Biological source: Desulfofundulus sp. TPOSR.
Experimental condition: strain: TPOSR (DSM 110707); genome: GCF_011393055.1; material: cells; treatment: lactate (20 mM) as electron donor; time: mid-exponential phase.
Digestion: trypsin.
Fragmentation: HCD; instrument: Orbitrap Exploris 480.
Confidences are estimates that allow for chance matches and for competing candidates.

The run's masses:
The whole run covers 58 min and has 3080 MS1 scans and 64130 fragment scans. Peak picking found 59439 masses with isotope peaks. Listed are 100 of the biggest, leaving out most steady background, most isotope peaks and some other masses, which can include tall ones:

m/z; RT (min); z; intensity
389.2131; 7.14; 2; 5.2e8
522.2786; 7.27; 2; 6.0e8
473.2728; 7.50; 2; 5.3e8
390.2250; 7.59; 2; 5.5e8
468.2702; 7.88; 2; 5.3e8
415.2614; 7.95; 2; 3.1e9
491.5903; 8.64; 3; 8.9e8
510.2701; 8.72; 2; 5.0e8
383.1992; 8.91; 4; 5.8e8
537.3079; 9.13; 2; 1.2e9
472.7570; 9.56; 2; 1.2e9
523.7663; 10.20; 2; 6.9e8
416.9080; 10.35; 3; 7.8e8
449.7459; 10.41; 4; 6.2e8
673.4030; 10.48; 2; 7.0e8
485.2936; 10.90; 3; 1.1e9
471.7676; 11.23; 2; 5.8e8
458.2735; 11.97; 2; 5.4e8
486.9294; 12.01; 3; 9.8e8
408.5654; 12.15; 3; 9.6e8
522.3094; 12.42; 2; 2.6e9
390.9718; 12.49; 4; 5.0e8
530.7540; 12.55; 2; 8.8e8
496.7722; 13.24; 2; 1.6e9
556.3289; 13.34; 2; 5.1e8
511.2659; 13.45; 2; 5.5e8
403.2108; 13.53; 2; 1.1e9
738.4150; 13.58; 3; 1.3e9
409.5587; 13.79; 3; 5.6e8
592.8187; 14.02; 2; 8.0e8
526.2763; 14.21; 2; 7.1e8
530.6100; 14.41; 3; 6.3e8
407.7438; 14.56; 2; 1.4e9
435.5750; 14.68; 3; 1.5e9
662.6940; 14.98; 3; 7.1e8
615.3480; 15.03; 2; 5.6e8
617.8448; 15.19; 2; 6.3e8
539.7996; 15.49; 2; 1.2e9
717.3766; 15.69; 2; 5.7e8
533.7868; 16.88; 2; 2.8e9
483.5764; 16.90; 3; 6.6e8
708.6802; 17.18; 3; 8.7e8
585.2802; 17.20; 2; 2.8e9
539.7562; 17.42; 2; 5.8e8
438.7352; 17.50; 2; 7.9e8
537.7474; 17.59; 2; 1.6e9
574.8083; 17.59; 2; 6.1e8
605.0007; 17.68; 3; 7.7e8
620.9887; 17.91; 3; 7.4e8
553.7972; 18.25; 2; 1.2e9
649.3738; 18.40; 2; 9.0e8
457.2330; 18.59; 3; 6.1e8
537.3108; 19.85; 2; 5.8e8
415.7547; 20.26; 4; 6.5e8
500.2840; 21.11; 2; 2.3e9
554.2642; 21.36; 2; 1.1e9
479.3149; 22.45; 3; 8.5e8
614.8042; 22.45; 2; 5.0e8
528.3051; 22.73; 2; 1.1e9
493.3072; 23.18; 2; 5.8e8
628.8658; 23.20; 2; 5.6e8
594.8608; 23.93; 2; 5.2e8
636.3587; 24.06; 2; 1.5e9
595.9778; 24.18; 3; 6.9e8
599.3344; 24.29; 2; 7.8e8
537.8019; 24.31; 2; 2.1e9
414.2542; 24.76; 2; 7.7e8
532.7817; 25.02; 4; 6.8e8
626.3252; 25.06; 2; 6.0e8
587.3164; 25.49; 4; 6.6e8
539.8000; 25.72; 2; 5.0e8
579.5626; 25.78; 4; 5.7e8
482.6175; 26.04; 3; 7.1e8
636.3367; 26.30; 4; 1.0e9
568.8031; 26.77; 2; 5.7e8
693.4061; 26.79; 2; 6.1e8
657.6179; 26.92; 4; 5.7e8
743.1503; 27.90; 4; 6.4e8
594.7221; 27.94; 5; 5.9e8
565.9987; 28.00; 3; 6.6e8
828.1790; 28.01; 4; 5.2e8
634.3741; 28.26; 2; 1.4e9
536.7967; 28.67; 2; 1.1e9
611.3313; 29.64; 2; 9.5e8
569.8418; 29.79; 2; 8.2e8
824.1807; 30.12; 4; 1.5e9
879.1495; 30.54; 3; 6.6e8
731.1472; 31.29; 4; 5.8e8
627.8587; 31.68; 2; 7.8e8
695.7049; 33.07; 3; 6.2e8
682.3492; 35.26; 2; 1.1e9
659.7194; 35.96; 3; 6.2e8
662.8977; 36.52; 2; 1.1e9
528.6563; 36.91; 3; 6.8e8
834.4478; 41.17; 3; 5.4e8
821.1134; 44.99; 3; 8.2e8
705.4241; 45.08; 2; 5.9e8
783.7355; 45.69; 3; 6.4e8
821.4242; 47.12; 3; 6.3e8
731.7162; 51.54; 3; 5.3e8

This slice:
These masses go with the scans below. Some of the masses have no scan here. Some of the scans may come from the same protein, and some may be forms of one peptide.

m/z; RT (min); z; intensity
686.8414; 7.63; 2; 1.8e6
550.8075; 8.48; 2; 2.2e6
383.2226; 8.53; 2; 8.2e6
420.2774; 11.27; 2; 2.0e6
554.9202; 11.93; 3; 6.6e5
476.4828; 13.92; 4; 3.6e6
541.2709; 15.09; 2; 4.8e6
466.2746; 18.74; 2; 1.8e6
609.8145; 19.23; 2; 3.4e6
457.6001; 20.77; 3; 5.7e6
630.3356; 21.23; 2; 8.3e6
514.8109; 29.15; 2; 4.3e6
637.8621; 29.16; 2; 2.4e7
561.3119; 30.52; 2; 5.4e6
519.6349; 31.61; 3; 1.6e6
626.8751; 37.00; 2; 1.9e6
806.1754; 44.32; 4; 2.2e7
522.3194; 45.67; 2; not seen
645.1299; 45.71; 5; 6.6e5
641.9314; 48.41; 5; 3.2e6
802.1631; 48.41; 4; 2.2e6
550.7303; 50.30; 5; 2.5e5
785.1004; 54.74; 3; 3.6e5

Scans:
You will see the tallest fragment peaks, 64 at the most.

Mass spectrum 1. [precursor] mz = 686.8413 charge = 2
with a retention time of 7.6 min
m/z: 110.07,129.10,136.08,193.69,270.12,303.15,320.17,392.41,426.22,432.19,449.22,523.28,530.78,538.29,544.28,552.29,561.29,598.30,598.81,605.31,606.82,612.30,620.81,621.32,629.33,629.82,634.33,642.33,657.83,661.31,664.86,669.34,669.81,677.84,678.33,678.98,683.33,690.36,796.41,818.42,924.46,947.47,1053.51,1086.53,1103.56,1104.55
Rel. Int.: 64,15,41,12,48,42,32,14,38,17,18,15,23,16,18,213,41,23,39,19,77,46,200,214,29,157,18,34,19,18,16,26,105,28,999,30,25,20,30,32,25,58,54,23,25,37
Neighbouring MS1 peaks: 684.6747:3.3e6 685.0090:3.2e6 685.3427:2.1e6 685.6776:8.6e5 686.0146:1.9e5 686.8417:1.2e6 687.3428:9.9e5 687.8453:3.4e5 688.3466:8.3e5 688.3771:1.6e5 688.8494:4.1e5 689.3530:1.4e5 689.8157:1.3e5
Match: YREQLQERHN (99%)
From: DNA integrity scanning protein DisA (disA, A0A1M6MKQ6, Desulfofundulus thermosubterraneus)
Marked peaks: 270.12 y2 | 426.22 y3 | 683.33 y5 | 796.41 y6 | 924.46 y7 | 1053.51 y8 | 605.31 y9²⁺ | 320.17 b2 | 690.36 b5 | 818.42 b6 | 947.47 b7 | 1103.56 b8 | 552.29 b8²⁺ | 620.81 b9²⁺ | 303.15 b2-NH3 | 432.19 b3-NH3 | 1086.53 b8-NH3 | 612.30 b9-NH3²⁺ | 677.84 precursor-H2O²⁺ | 678.33 precursor-NH3²⁺ | 110.07 immonium H | 136.08 immonium Y | 621.32 b9²⁺+i

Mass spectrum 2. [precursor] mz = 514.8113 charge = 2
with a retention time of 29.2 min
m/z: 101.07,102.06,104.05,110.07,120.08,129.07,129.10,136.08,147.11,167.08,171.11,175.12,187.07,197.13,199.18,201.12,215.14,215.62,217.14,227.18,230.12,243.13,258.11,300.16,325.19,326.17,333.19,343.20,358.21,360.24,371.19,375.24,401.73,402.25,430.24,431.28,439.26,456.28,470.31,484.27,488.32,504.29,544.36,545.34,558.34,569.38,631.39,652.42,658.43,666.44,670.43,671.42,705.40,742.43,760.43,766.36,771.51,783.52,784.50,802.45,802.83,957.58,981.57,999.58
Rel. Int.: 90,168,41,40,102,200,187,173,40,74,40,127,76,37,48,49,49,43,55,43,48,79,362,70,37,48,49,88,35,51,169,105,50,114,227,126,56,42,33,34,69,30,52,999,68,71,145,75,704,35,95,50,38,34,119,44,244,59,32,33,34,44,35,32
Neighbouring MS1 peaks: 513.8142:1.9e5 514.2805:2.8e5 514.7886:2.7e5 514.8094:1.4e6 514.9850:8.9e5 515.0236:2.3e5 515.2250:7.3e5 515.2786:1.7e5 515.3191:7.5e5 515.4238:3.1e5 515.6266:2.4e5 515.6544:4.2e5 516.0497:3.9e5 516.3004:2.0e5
Match: AGELLGITVR (99%)
From: Citryl-CoA synthetase large subunit (SAMN02745219_00433, A0A1M6BKV7, Desulfofundulus thermosubterraneus)
Marked peaks: 175.12 y1 | 375.24 y3 | 488.32 y4 | 545.34 y5 | 658.43 y6 | 771.51 y7 | 957.58 y9 | 129.07 b2 | 258.11 b3 | 371.19 b4 | 484.27 b5 | 358.21 y3-NH3 | 470.31 y4-H2O | 101.07 a2 | 230.12 a3 | 343.20 a4 | 456.28 a5 | 171.11 int. LG | 187.07 int. GE | 197.13 int. IT-H2O | 199.18 int. LL-CO | 201.12 int. TV | 215.14 int. IT | 227.18 int. LL | 243.13 int. EL | 300.16 int. GEL | 102.06 immonium E

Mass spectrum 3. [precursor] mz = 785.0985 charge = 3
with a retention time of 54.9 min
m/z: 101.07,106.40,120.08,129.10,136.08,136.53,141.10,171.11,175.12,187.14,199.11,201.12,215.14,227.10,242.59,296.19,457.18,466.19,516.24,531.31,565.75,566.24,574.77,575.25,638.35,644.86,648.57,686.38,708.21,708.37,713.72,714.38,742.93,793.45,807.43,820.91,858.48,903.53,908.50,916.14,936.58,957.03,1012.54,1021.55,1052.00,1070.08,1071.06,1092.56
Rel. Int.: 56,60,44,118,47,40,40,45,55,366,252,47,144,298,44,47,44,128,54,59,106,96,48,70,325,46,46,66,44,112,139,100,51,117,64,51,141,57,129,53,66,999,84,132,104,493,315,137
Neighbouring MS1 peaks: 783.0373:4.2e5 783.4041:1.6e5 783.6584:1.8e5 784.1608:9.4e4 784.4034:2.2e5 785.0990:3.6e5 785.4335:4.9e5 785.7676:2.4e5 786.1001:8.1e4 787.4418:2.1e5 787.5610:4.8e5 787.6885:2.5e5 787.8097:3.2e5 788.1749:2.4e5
Match: TIPEPTETIELIVSLADEARR (90%)
From: Chemotaxis protein MotA (SAMN02745219_02754, A0A1M6K0W3, Desulfofundulus thermosubterraneus)
Marked peaks: 175.12 y1 | 531.31 y4 | 686.38 y12²⁺ | 742.93 y13²⁺ | 793.45 y14²⁺ | 908.50 y16²⁺ | 957.03 y17²⁺ | 1021.55 y18²⁺ | 1070.08 y19²⁺ | 713.72 y19³⁺ | 215.14 b2 | 1012.54 y18-H2O²⁺ | 187.14 a2 | 171.11 int. PT-CO | 199.11 int. PT | 201.12 int. SL | 227.10 int. PE

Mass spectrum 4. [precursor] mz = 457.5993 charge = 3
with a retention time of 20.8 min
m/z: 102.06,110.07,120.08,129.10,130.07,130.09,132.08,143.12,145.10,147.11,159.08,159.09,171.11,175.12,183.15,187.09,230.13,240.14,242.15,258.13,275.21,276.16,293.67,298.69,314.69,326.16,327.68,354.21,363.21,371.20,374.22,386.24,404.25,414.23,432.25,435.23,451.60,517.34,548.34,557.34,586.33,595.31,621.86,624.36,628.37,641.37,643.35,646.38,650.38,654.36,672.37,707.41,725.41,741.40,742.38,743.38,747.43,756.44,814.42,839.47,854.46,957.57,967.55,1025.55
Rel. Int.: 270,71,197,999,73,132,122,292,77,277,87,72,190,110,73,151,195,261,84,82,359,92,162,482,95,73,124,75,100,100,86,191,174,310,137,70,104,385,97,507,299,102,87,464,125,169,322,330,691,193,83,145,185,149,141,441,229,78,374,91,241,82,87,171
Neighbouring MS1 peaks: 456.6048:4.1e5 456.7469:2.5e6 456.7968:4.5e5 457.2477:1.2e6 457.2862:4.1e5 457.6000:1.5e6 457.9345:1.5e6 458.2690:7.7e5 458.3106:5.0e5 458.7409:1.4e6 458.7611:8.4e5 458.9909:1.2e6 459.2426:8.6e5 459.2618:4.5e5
Match: AWRPLTELEKK (99%)
From: Citryl-CoA synthetase large subunit (SAMN02745219_00433, A0A1M6BKV7, Desulfofundulus thermosubterraneus)
Marked peaks: 147.11 y1 | 275.21 y2 | 404.25 y3 | 517.34 y4 | 646.38 y5 | 747.43 y6 | 374.22 y6²⁺ | 957.57 y8 | 557.34 y9²⁺ | 650.38 y10²⁺ | 258.13 b2 | 414.23 b3 | 624.36 b5 | 725.41 b6 | 363.21 b6²⁺ | 854.46 b7 | 967.55 b8 | 129.10 y1-H2O | 130.09 y1-NH3 | 386.24 y3-H2O | 628.37 y5-H2O | 314.69 y5-H2O²⁺ | 548.34 y9-H2O²⁺ | 641.37 y10-H2O²⁺ | 707.41 b6-H2O | 354.21 b6-H2O²⁺ | 230.13 a2 | 451.60 precursor-H2O³⁺ | 102.06 immonium E | 159.09 immonium W

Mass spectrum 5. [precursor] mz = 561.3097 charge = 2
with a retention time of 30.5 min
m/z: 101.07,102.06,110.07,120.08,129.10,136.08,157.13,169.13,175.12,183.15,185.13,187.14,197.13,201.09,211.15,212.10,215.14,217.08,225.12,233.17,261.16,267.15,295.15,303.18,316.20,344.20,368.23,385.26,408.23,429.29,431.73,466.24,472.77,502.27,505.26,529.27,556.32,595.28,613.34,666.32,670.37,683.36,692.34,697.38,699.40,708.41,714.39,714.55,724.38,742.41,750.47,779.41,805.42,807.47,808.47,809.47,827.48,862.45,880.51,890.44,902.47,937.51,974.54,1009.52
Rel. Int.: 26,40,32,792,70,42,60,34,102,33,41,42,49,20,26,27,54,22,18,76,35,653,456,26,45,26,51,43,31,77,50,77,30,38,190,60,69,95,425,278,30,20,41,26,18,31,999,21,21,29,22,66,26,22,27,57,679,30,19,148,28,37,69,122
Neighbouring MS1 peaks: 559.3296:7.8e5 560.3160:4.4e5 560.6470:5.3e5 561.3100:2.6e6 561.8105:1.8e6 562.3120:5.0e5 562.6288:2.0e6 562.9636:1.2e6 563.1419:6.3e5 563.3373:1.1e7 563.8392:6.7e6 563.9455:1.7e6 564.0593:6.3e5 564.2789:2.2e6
Match: FFITGGNPLR (99%)
From: UDP-N-acetylglucosamine 1-carboxyvinyltransferase (murA, A0A1M6CCX6, Desulfofundulus thermosubterraneus)
Marked peaks: 175.12 y1 | 385.26 y3 | 556.32 y5 | 613.34 y6 | 714.39 y7 | 827.48 y8 | 974.54 y9 | 295.15 b2 | 408.23 b3 | 368.23 y3-NH3 | 809.47 y8-H2O | 267.15 a2 | 183.15 int. PL-CO | 187.14 int. IT-CO | 197.13 int. IT-H2O | 211.15 int. PL | 212.10 int. NP | 215.14 int. IT | 233.17 int. FI-CO | 261.16 int. FI | 120.08 immonium F

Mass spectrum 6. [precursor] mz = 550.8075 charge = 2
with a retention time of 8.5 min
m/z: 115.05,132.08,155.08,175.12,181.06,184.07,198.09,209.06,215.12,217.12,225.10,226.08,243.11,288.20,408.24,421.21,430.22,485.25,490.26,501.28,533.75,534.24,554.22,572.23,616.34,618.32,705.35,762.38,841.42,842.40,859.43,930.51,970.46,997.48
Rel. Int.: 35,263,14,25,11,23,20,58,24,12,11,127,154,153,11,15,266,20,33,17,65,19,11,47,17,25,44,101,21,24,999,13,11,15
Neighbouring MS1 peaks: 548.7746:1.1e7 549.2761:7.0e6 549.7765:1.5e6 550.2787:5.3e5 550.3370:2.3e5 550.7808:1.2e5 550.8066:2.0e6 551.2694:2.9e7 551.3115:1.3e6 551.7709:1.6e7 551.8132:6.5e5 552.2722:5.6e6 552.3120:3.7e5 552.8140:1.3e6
Match: GIDEIRELR (55%)
From: DNA-directed DNA polymerase (SAMN02745219_02095, A0A1M6HTT2, Desulfofundulus thermosubterraneus), if the peptide is right
Marked peaks: 175.12 y1 | 288.20 y2 | 408.24 y6²⁺ | 930.51 y7

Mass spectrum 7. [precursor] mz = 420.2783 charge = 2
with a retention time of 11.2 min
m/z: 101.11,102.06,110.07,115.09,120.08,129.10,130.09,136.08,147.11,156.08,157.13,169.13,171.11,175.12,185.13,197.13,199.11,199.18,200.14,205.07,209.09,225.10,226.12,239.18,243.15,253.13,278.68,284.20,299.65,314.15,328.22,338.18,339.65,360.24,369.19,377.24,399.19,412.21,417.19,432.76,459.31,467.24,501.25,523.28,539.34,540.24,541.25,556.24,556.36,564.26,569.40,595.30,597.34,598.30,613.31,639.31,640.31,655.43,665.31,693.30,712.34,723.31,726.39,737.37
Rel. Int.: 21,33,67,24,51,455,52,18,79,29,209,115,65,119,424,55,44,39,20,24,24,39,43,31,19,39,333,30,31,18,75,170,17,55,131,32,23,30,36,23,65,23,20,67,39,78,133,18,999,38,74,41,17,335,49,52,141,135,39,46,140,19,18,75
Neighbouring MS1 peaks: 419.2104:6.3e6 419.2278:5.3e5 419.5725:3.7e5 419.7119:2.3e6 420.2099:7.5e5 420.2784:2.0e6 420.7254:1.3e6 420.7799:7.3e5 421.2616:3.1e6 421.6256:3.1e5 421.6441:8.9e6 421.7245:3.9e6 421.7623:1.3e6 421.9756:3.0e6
Match: ALVPVGKR (95%)
From: Citryl-CoA synthetase large subunit (SAMN02745219_00433, A0A1M6BKV7, Desulfofundulus thermosubterraneus)
Marked peaks: 175.12 y1 | 360.24 y3 | 459.31 y4 | 556.36 y5 | 278.68 y5²⁺ | 655.43 y6 | 328.22 y6²⁺ | 185.13 b2 | 284.20 b3 | 157.13 a2 | 169.13 int. VP-CO | 197.13 int. VP | 101.11 immonium K

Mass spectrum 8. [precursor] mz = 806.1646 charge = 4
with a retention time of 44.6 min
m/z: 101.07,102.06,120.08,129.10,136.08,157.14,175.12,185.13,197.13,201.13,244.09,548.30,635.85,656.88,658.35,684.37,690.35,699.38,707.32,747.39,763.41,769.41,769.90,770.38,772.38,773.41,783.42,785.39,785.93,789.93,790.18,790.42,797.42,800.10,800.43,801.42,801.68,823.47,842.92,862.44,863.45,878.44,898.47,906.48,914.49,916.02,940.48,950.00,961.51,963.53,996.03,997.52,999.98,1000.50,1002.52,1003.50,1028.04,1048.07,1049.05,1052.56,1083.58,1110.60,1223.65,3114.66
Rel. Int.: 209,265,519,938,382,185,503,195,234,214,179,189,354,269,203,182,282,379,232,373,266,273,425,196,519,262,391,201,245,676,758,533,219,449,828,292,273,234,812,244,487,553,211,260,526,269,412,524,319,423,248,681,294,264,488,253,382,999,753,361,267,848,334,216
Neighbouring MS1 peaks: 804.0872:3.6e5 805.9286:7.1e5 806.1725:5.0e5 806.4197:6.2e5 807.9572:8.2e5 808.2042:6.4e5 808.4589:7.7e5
Match: AADGGLRDALGILDQAAAYGNM(+15.99)VVTVDHVHR (90%)
From: DNA-directed DNA polymerase (SAMN02745219_02095, A0A1M6HTT2, Desulfofundulus thermosubterraneus)
Marked peaks: 175.12 y1 | 548.30 y4 | 863.45 y7 | 690.35 y12²⁺ | 842.92 y15²⁺ | 878.44 y16²⁺ | 999.98 y18²⁺ | 940.48 b10 | 997.52 b11 | 1110.60 b12 | 769.41 b16²⁺ | 658.35 y12-CH4SO²⁺ | 244.09 int. ADG | 101.07 immonium Q | 136.08 immonium Y

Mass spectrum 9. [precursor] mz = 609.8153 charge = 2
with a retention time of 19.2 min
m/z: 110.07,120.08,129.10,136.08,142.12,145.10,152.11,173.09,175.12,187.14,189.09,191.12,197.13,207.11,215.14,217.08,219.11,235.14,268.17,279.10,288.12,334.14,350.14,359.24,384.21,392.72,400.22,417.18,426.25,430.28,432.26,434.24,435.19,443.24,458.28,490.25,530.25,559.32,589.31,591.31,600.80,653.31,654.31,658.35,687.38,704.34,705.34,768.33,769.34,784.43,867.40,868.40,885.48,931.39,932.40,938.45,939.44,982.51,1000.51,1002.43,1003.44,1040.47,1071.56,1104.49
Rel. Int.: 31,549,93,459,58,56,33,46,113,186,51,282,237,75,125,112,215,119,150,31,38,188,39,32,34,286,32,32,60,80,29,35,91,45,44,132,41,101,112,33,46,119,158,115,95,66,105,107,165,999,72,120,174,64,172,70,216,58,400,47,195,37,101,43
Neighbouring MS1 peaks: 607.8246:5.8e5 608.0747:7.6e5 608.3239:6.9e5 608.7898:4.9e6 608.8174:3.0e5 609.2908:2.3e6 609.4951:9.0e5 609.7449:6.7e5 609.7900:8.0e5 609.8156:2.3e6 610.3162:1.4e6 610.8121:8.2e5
Match: FADTPQEAALR (99%)
From: Citryl-CoA synthetase large subunit (SAMN02745219_00433, A0A1M6BKV7, Desulfofundulus thermosubterraneus)
Marked peaks: 175.12 y1 | 359.24 y3 | 430.28 y4 | 559.32 y5 | 687.38 y6 | 784.43 y7 | 392.72 y7²⁺ | 885.48 y8 | 443.24 y8²⁺ | 1000.51 y9 | 1071.56 y10 | 219.11 b2 | 334.14 b3 | 435.19 b4 | 384.21 y7-NH3²⁺ | 434.24 y8-H2O²⁺ | 982.51 y9-H2O | 417.18 b4-H2O | 191.12 a2 | 600.80 precursor-H2O²⁺ | 189.09 int. DT-CO | 217.08 int. DT | 288.12 int. ADT | 120.08 immonium F

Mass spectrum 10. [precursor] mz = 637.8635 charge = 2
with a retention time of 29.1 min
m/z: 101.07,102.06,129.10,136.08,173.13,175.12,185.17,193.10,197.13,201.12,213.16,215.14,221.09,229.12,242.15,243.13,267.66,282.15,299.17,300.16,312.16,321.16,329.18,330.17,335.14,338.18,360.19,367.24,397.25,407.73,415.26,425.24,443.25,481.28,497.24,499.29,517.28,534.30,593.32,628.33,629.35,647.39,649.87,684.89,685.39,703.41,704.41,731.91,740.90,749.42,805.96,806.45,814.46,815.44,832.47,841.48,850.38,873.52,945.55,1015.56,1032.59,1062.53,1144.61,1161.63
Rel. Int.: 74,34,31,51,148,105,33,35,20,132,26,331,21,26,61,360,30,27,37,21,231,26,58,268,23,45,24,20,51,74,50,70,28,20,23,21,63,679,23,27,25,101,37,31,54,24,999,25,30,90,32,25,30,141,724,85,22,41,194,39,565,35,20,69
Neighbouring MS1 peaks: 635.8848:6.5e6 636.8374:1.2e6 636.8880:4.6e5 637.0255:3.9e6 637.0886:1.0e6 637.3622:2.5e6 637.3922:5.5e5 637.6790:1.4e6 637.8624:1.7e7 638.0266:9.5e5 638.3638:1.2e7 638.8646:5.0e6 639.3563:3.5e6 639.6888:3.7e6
Match: LESLQGLPVYR (99%)
From: Acetyltransferase (SAMN02745219_02323, A0A1M6IHG4, Desulfofundulus thermosubterraneus)
Marked peaks: 175.12 y1 | 338.18 y2 | 534.30 y4 | 647.39 y5 | 704.41 y6 | 832.47 y7 | 945.55 y8 | 1032.59 y9 | 1161.63 y10 | 243.13 b2 | 330.17 b3 | 443.25 b4 | 628.33 b6 | 321.16 y2-NH3 | 517.28 y4-NH3 | 815.44 y7-NH3 | 1015.56 y9-NH3 | 1144.61 y10-NH3 | 312.16 b3-H2O | 425.24 b4-H2O | 215.14 a2 | 415.26 a4 | 629.35 precursor-NH3²⁺ | 173.13 int. SL-CO | 197.13 int. PV | 201.12 int. SL | 242.15 int. LQ | 299.17 int. LQG | 329.18 int. SLQ | 360.19 int. PVY | 101.07 immonium Q | 102.06 immonium E | 136.08 immonium Y

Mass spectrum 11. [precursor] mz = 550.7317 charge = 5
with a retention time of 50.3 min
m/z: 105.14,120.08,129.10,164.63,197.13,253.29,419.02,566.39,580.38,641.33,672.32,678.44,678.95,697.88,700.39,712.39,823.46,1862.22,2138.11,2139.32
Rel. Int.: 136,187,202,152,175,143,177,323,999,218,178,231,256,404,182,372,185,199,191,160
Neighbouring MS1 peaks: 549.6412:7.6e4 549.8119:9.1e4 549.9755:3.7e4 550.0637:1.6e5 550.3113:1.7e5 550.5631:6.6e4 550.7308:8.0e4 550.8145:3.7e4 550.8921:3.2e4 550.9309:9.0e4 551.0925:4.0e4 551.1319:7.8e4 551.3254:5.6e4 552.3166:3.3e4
Match: ILDKIPRLPLPVIENMVKEFGSLK (60%)
From: DNA integrity scanning protein DisA (disA, A0A1M6MKQ6, Desulfofundulus thermosubterraneus), if the peptide is right
Marked peaks: 641.33 y11²⁺ | 697.88 y12²⁺ | 580.38 b10²⁺ | 678.44 b12²⁺ | 129.10 y1-H2O | 197.13 int. PV | 120.08 immonium F | 678.95 b12²⁺+i

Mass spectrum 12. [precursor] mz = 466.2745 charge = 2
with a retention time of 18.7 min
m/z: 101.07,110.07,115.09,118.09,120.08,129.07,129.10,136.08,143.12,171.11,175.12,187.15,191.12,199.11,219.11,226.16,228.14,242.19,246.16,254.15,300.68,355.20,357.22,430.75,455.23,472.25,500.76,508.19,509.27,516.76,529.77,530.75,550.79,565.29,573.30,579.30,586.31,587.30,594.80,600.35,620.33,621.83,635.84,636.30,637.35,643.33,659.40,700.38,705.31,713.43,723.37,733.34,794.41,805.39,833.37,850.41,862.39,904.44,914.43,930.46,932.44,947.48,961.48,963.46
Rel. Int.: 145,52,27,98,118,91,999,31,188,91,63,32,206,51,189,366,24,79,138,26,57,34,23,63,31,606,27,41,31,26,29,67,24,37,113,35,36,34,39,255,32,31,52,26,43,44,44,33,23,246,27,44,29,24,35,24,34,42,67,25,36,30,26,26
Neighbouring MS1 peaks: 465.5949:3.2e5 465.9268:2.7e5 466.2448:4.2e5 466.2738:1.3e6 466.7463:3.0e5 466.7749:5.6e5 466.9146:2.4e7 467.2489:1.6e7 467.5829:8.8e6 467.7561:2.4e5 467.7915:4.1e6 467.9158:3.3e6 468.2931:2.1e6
Match: AFLKPEAR (99%)
From: Chemotaxis protein MotA (SAMN02745219_02754, A0A1M6K0W3, Desulfofundulus thermosubterraneus)
Marked peaks: 175.12 y1 | 246.16 y2 | 472.25 y4 | 600.35 y5 | 300.68 y5²⁺ | 713.43 y6 | 357.22 y6²⁺ | 430.75 y7²⁺ | 219.11 b2 | 455.23 y4-NH3 | 191.12 a2 | 355.20 int. KPE | 120.08 immonium F

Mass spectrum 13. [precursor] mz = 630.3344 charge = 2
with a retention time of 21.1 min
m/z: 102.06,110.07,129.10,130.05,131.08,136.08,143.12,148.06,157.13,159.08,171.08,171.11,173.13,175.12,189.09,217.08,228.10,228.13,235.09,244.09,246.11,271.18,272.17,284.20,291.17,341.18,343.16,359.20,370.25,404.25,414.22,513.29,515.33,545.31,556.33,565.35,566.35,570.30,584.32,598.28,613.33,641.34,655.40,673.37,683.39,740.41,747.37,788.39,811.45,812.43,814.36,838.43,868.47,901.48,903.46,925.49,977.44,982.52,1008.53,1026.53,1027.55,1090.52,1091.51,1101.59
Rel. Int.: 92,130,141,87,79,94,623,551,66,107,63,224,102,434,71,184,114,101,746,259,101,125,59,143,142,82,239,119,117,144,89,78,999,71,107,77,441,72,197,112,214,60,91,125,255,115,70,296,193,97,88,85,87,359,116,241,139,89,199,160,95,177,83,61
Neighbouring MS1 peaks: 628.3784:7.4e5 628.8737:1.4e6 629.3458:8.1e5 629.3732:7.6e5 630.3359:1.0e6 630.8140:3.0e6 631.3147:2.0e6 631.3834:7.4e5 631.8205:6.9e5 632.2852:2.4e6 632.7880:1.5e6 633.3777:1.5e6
Match: SASILDQSVSPR (99%)
From: DNA integrity scanning protein DisA (disA, A0A1M6MKQ6, Desulfofundulus thermosubterraneus)
Marked peaks: 175.12 y1 | 272.17 y2 | 359.20 y3 | 545.31 y5 | 673.37 y6 | 788.39 y7 | 1101.59 y10 | 159.08 b2 | 246.11 b3 | 228.10 b3-H2O | 341.18 b4-H2O | 131.08 a2

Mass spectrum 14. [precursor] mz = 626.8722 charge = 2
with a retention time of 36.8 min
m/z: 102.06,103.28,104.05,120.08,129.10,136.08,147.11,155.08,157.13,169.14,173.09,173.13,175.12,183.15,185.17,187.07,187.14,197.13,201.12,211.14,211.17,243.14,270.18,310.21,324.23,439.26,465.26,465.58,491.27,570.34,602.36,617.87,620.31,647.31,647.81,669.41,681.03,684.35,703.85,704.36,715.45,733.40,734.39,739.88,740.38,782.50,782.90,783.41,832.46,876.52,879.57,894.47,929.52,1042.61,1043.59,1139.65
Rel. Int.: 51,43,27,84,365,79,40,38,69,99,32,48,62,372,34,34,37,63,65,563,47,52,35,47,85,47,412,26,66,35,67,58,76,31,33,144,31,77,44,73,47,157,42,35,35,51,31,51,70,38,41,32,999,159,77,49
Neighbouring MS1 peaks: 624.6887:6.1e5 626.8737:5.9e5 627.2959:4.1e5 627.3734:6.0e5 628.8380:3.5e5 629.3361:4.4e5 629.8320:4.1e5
Match: LPLPVIENMVK (99%)
From: DNA integrity scanning protein DisA (disA, A0A1M6MKQ6, Desulfofundulus thermosubterraneus)
Marked peaks: 147.11 y1 | 491.27 y4 | 620.31 y5 | 733.40 y6 | 832.46 y7 | 929.52 y8 | 465.26 y8²⁺ | 1042.61 y9 | 1139.65 y10 | 570.34 y10²⁺ | 211.14 b2 | 324.23 b3 | 876.52 b8 | 129.10 y1-H2O | 183.15 a2 | 617.87 precursor-H2O²⁺ | 169.14 int. PV-CO | 197.13 int. PV | 243.14 int. IE | 310.21 int. LPV | 439.26 int. PVIE | 684.35 int. PVIENM | 102.06 immonium E | 104.05 immonium M

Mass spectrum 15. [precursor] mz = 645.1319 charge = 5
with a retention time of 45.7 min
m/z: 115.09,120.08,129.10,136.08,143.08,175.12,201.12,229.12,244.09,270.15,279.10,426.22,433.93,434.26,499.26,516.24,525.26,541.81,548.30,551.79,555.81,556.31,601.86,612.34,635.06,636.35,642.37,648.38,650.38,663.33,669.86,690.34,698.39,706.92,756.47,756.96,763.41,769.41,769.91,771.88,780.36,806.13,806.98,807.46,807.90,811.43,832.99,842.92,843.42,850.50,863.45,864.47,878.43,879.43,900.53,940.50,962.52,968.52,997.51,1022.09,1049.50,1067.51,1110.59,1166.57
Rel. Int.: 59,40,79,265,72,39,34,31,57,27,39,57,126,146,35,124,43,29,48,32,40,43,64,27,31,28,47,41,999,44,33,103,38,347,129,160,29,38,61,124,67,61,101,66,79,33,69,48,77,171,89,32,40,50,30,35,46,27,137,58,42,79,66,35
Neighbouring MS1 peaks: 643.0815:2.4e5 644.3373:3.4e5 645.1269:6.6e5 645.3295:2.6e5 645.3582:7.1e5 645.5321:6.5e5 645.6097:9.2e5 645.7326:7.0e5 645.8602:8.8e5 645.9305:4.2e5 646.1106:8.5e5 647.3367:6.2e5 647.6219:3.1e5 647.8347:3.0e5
The same neutral mass as scan 8, in a different charge state. Recurring here: that scan's b12, b16²⁺, y1, y4, y7, y12²⁺, y15²⁺ and y16²⁺.
Match: AADGGLRDALGILDQAAAYGNM(+15.99)VVTVDHVHR (99%)
From: DNA-directed DNA polymerase (SAMN02745219_02095, A0A1M6HTT2, Desulfofundulus thermosubterraneus)
Marked peaks: 175.12 y1 | 548.30 y4 | 663.33 y5 | 863.45 y7 | 962.52 y8 | 690.34 y12²⁺ | 771.88 y13²⁺ | 842.92 y15²⁺ | 878.43 y16²⁺ | 143.08 b2 | 940.50 b10 | 997.51 b11 | 499.26 b11²⁺ | 1110.59 b12 | 555.81 b12²⁺ | 612.34 b13²⁺ | 669.86 b14²⁺ | 769.41 b16²⁺ | 115.09 a2 | 244.09 int. ADG | 136.08 immonium Y | 556.31 b12²⁺+i | 769.91 b16²⁺+i | 843.42 y15²⁺+i

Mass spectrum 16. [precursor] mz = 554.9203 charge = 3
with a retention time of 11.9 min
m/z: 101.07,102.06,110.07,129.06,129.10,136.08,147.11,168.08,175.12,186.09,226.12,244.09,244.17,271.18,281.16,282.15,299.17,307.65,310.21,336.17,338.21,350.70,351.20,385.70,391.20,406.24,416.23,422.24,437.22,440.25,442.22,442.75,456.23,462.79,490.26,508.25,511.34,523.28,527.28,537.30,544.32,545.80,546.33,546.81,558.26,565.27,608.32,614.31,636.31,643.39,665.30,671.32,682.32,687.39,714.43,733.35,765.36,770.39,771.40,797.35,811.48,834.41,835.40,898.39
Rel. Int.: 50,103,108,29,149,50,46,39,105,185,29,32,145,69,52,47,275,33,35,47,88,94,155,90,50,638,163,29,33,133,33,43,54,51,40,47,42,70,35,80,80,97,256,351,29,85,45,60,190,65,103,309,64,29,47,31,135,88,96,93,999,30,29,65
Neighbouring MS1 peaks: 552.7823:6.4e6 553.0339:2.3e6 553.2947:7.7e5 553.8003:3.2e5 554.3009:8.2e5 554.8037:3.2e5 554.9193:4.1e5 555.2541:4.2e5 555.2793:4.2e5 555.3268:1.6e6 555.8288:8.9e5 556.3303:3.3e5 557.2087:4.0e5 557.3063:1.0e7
Match: IAHDAGAETDQYM(+15.99)PK (99%)
From: Aminodeoxyfutalosine synthase (mqnE, A0A1M6J679, Desulfofundulus thermosubterraneus)
Marked peaks: 147.11 y1 | 244.17 y2 | 391.20 y3 | 682.32 y5 | 797.35 y6 | 898.39 y7 | 437.22 b4 | 508.25 b5 | 565.27 b6 | 636.31 b7 | 765.36 b8 | 129.10 y1-H2O | 665.30 y5-NH3 | 733.35 y6-CH4SO | 608.32 a7 | 101.07 immonium Q | 102.06 immonium E | 110.07 immonium H | 136.08 immonium Y
Likely interfering peptide: QGIPAVKPGSR, charge 2, m/z 555.33; its peaks: 175.12 y1 | 186.09 b2 | 299.17 b3 | 416.23 y4 | 544.32 y5 | 643.39 y6 | 714.43 y7 | 811.48 y8

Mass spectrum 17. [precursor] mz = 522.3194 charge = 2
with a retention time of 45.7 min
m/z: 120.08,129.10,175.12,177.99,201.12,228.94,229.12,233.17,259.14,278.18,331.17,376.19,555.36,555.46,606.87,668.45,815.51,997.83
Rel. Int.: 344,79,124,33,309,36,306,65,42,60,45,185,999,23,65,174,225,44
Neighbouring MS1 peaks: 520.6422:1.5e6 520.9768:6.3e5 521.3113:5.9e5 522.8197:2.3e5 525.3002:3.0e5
Match: DLFIPLLGR (98%)
From: tetrahydrofolate synthase (SAMN02745219_01502, A0A1M6FKJ0, Desulfofundulus thermosubterraneus)
Marked peaks: 175.12 y1 | 555.36 y5 | 278.18 y5²⁺ | 668.45 y6 | 815.51 y7 | 229.12 b2 | 376.19 b3 | 201.12 a2 | 120.08 immonium F

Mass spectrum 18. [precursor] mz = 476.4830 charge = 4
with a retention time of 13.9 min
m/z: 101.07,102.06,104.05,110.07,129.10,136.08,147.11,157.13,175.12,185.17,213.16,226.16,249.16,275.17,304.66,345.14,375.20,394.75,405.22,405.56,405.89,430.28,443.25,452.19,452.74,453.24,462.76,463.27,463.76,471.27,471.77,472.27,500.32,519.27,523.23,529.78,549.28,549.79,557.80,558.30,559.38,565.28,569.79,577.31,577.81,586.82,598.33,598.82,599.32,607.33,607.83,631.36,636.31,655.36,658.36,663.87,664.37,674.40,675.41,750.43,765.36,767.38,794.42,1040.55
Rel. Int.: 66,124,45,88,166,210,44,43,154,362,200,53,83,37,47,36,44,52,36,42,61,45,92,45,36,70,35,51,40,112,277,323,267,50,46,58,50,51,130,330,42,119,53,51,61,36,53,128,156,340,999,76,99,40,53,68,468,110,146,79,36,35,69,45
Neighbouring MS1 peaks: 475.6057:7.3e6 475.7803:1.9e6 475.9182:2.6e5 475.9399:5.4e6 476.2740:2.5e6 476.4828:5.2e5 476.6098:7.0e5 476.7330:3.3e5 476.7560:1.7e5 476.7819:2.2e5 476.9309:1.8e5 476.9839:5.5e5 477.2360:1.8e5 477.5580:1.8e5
Compared with scan 16, this peptide measures about 240.16 Da heavier. The peaks in common include that scan's b6, b7, b8 and y1. Moved by the same mass: scan 16's y3 to 631.36 (y5 here).
Match: IAHDAGAETDQYMPKQK (99%)
From: Aminodeoxyfutalosine synthase (mqnE, A0A1M6J679, Desulfofundulus thermosubterraneus)
Marked peaks: 147.11 y1 | 275.17 y2 | 500.32 y4 | 631.36 y5 | 794.42 y6 | 519.27 y8²⁺ | 569.79 y9²⁺ | 565.28 b6 | 636.31 b7 | 765.36 b8 | 129.10 y1-H2O | 453.24 y7-NH3²⁺ | 157.13 a2 | 101.07 immonium Q | 102.06 immonium E | 104.05 immonium M | 110.07 immonium H | 136.08 immonium Y

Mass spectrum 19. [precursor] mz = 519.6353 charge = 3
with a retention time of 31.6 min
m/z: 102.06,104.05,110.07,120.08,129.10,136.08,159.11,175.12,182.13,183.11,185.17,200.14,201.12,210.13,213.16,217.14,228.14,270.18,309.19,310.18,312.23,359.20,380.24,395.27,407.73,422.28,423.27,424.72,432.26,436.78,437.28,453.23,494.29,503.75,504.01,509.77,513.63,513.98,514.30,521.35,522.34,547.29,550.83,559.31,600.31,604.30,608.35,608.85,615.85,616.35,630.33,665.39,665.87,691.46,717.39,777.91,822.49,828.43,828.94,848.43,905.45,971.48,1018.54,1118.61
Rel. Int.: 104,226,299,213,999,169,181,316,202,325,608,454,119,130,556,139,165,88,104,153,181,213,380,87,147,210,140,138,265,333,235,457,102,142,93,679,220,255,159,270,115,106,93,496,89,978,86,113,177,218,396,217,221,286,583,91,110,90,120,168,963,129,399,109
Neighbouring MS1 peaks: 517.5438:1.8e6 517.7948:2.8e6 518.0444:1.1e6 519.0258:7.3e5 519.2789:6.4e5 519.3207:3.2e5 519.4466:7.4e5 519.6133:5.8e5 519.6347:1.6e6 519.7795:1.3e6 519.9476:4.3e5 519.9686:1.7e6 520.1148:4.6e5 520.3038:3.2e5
Match: QVVLVIGMLGDKER (99%)
From: tetrahydrofolate synthase (SAMN02745219_01502, A0A1M6FKJ0, Desulfofundulus thermosubterraneus)
Marked peaks: 175.12 y1 | 432.26 y3 | 547.29 y4 | 604.30 y5 | 717.39 y6 | 359.20 y6²⁺ | 848.43 y7 | 424.72 y7²⁺ | 905.45 y8 | 453.23 y8²⁺ | 1018.54 y9 | 509.77 y9²⁺ | 559.31 y10²⁺ | 615.85 y11²⁺ | 665.39 y12²⁺ | 228.14 b2 | 210.13 b2-H2O | 309.19 b3-H2O | 310.18 b3-NH3 | 422.28 b4-H2O | 423.27 b4-NH3 | 521.35 b5-H2O | 691.46 b7-H2O | 822.49 b8-H2O | 200.14 a2 | 513.63 precursor-H2O³⁺ | 185.17 int. VL-CO | 213.16 int. VL | 270.18 int. VIG | 312.23 int. VVL | 102.06 immonium E | 104.05 immonium M | 616.35 y11²⁺+i

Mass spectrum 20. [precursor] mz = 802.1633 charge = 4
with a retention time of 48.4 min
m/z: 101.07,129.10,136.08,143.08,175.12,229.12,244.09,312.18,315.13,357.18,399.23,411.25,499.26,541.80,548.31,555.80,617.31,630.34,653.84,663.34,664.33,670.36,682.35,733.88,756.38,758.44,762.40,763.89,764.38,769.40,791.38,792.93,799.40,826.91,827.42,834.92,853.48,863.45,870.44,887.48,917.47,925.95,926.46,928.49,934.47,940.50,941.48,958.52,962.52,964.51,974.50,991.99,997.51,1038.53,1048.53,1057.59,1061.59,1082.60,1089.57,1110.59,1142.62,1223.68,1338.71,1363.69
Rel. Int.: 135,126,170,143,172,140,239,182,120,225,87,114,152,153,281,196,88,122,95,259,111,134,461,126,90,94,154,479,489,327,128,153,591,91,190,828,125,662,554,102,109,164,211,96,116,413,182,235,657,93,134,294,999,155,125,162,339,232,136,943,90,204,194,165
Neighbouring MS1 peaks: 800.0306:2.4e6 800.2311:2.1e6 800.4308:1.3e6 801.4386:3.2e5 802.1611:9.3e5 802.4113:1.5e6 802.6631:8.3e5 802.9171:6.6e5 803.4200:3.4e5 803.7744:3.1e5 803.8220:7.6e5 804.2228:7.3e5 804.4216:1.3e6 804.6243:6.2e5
Against scan 15, this peptide measures about 16.00 Da lighter. The peaks in common include that scan's b12, b12²⁺, b16²⁺, y1, y4, y5, y7 and y8. Moved by the same mass, divided by the ion's charge: that scan's y12²⁺ to 682.35, y13²⁺ to 763.89, y15²⁺ to 834.92, y16²⁺ to 870.44.
Match: AADGGLRDALGILDQAAAYGNMVVTVDHVHR (99%)
From: DNA-directed DNA polymerase (SAMN02745219_02095, A0A1M6HTT2, Desulfofundulus thermosubterraneus)
Marked peaks: 175.12 y1 | 312.18 y2 | 411.25 y3 | 548.31 y4 | 663.34 y5 | 762.40 y6 | 863.45 y7 | 962.52 y8 | 1061.59 y9 | 653.84 y11²⁺ | 1363.69 y12 | 682.35 y12²⁺ | 763.89 y13²⁺ | 799.40 y14²⁺ | 834.92 y15²⁺ | 870.44 y16²⁺ | 934.47 y17²⁺ | 991.99 y18²⁺ | 1048.53 y19²⁺ | 964.51 y27³⁺ | 143.08 b2 | 315.13 b4 | 756.38 b8 | 827.42 b9 | 940.50 b10 | 997.51 b11 | 499.26 b11²⁺ | 1110.59 b12 | 555.80 b12²⁺ | 1223.68 b13 | 1338.71 b14 | 733.88 b15²⁺ | 769.40 b16²⁺ | 925.95 y17-NH3²⁺ | 941.48 b20-H2O²⁺ | 1082.60 a12 | 229.12 int. LD | 244.09 int. DQ | 357.18 int. LDQ | 399.23 int. GILD | 101.07 immonium Q | 136.08 immonium Y | 764.38 y13²⁺+i | 926.46 y17-NH3²⁺+i

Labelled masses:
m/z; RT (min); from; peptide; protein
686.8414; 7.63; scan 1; YREQLQERHN; disA
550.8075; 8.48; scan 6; GIDEIRELR (uncertain); DNA-directed DNA polymerase (A0A1M6HTT2), if the peptide is right
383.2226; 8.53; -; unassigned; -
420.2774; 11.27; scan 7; ALVPVGKR; Citryl-CoA synthetase large subunit (A0A1M6BKV7)
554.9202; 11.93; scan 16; IAHDAGAETDQYM(+15.99)PK; mqnE
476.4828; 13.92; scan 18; IAHDAGAETDQYMPKQK; mqnE
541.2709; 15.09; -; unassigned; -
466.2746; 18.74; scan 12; AFLKPEAR; Chemotaxis protein MotA (A0A1M6K0W3)
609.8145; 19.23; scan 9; FADTPQEAALR; Citryl-CoA synthetase large subunit (A0A1M6BKV7)
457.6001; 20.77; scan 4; AWRPLTELEKK; Citryl-CoA synthetase large subunit (A0A1M6BKV7)
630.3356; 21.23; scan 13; SASILDQSVSPR; disA
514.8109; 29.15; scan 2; AGELLGITVR; Citryl-CoA synthetase large subunit (A0A1M6BKV7)
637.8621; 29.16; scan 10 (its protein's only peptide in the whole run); LESLQGLPVYR; Acetyltransferase (A0A1M6IHG4) (rests on one peptide)
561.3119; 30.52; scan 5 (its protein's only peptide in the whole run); FFITGGNPLR; murA (rests on one peptide)
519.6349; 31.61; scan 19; QVVLVIGMLGDKER; tetrahydrofolate synthase (A0A1M6FKJ0)
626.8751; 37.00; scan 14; LPLPVIENMVK; disA
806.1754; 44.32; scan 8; AADGGLRDALGILDQAAAYGNM(+15.99)VVTVDHVHR; DNA-directed DNA polymerase (A0A1M6HTT2)
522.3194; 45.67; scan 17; DLFIPLLGR; tetrahydrofolate synthase (A0A1M6FKJ0)
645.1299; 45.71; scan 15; AADGGLRDALGILDQAAAYGNM(+15.99)VVTVDHVHR; DNA-directed DNA polymerase (A0A1M6HTT2)
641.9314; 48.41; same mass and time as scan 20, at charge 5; AADGGLRDALGILDQAAAYGNMVVTVDHVHR; DNA-directed DNA polymerase (A0A1M6HTT2)
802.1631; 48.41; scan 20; AADGGLRDALGILDQAAAYGNMVVTVDHVHR; DNA-directed DNA polymerase (A0A1M6HTT2)
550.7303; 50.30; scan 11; ILDKIPRLPLPVIENMVKEFGSLK (uncertain); disA, if the peptide is right
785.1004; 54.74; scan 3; TIPEPTETIELIVSLADEARR; Chemotaxis protein MotA (A0A1M6K0W3)

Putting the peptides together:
- Scans 1, 13 and 14: 3 peptides of DNA integrity scanning protein DisA (disA, A0A1M6MKQ6, Desulfofundulus thermosubterraneus). These scans cover residues 273-284, 295-305 and 342-351 of its 351 residues. Scan 11 may belong here too.
- Scans 2, 4, 7 and 9: 4 peptides of Citryl-CoA synthetase large subunit (SAMN02745219_00433, A0A1M6BKV7, Desulfofundulus thermosubterraneus). These scans cover residues 47-54, 62-82 and 233-243 of its 408 residues.
- Scans 3 and 12: 2 peptides of Chemotaxis protein MotA (SAMN02745219_02754, A0A1M6K0W3, Desulfofundulus thermosubterraneus). These scans cover residues 69-89 and 242-249 of its 259 residues.
- Scans 16 and 18: 2 peptides of Aminodeoxyfutalosine synthase (mqnE, A0A1M6J679, Desulfofundulus thermosubterraneus). These scans cover residues 325-341 of its 368 residues.
- Scans 17 and 19: 2 peptides of tetrahydrofolate synthase (SAMN02745219_01502, A0A1M6FKJ0, Desulfofundulus thermosubterraneus). These scans cover residues 280-288 and 364-377 of its 473 residues.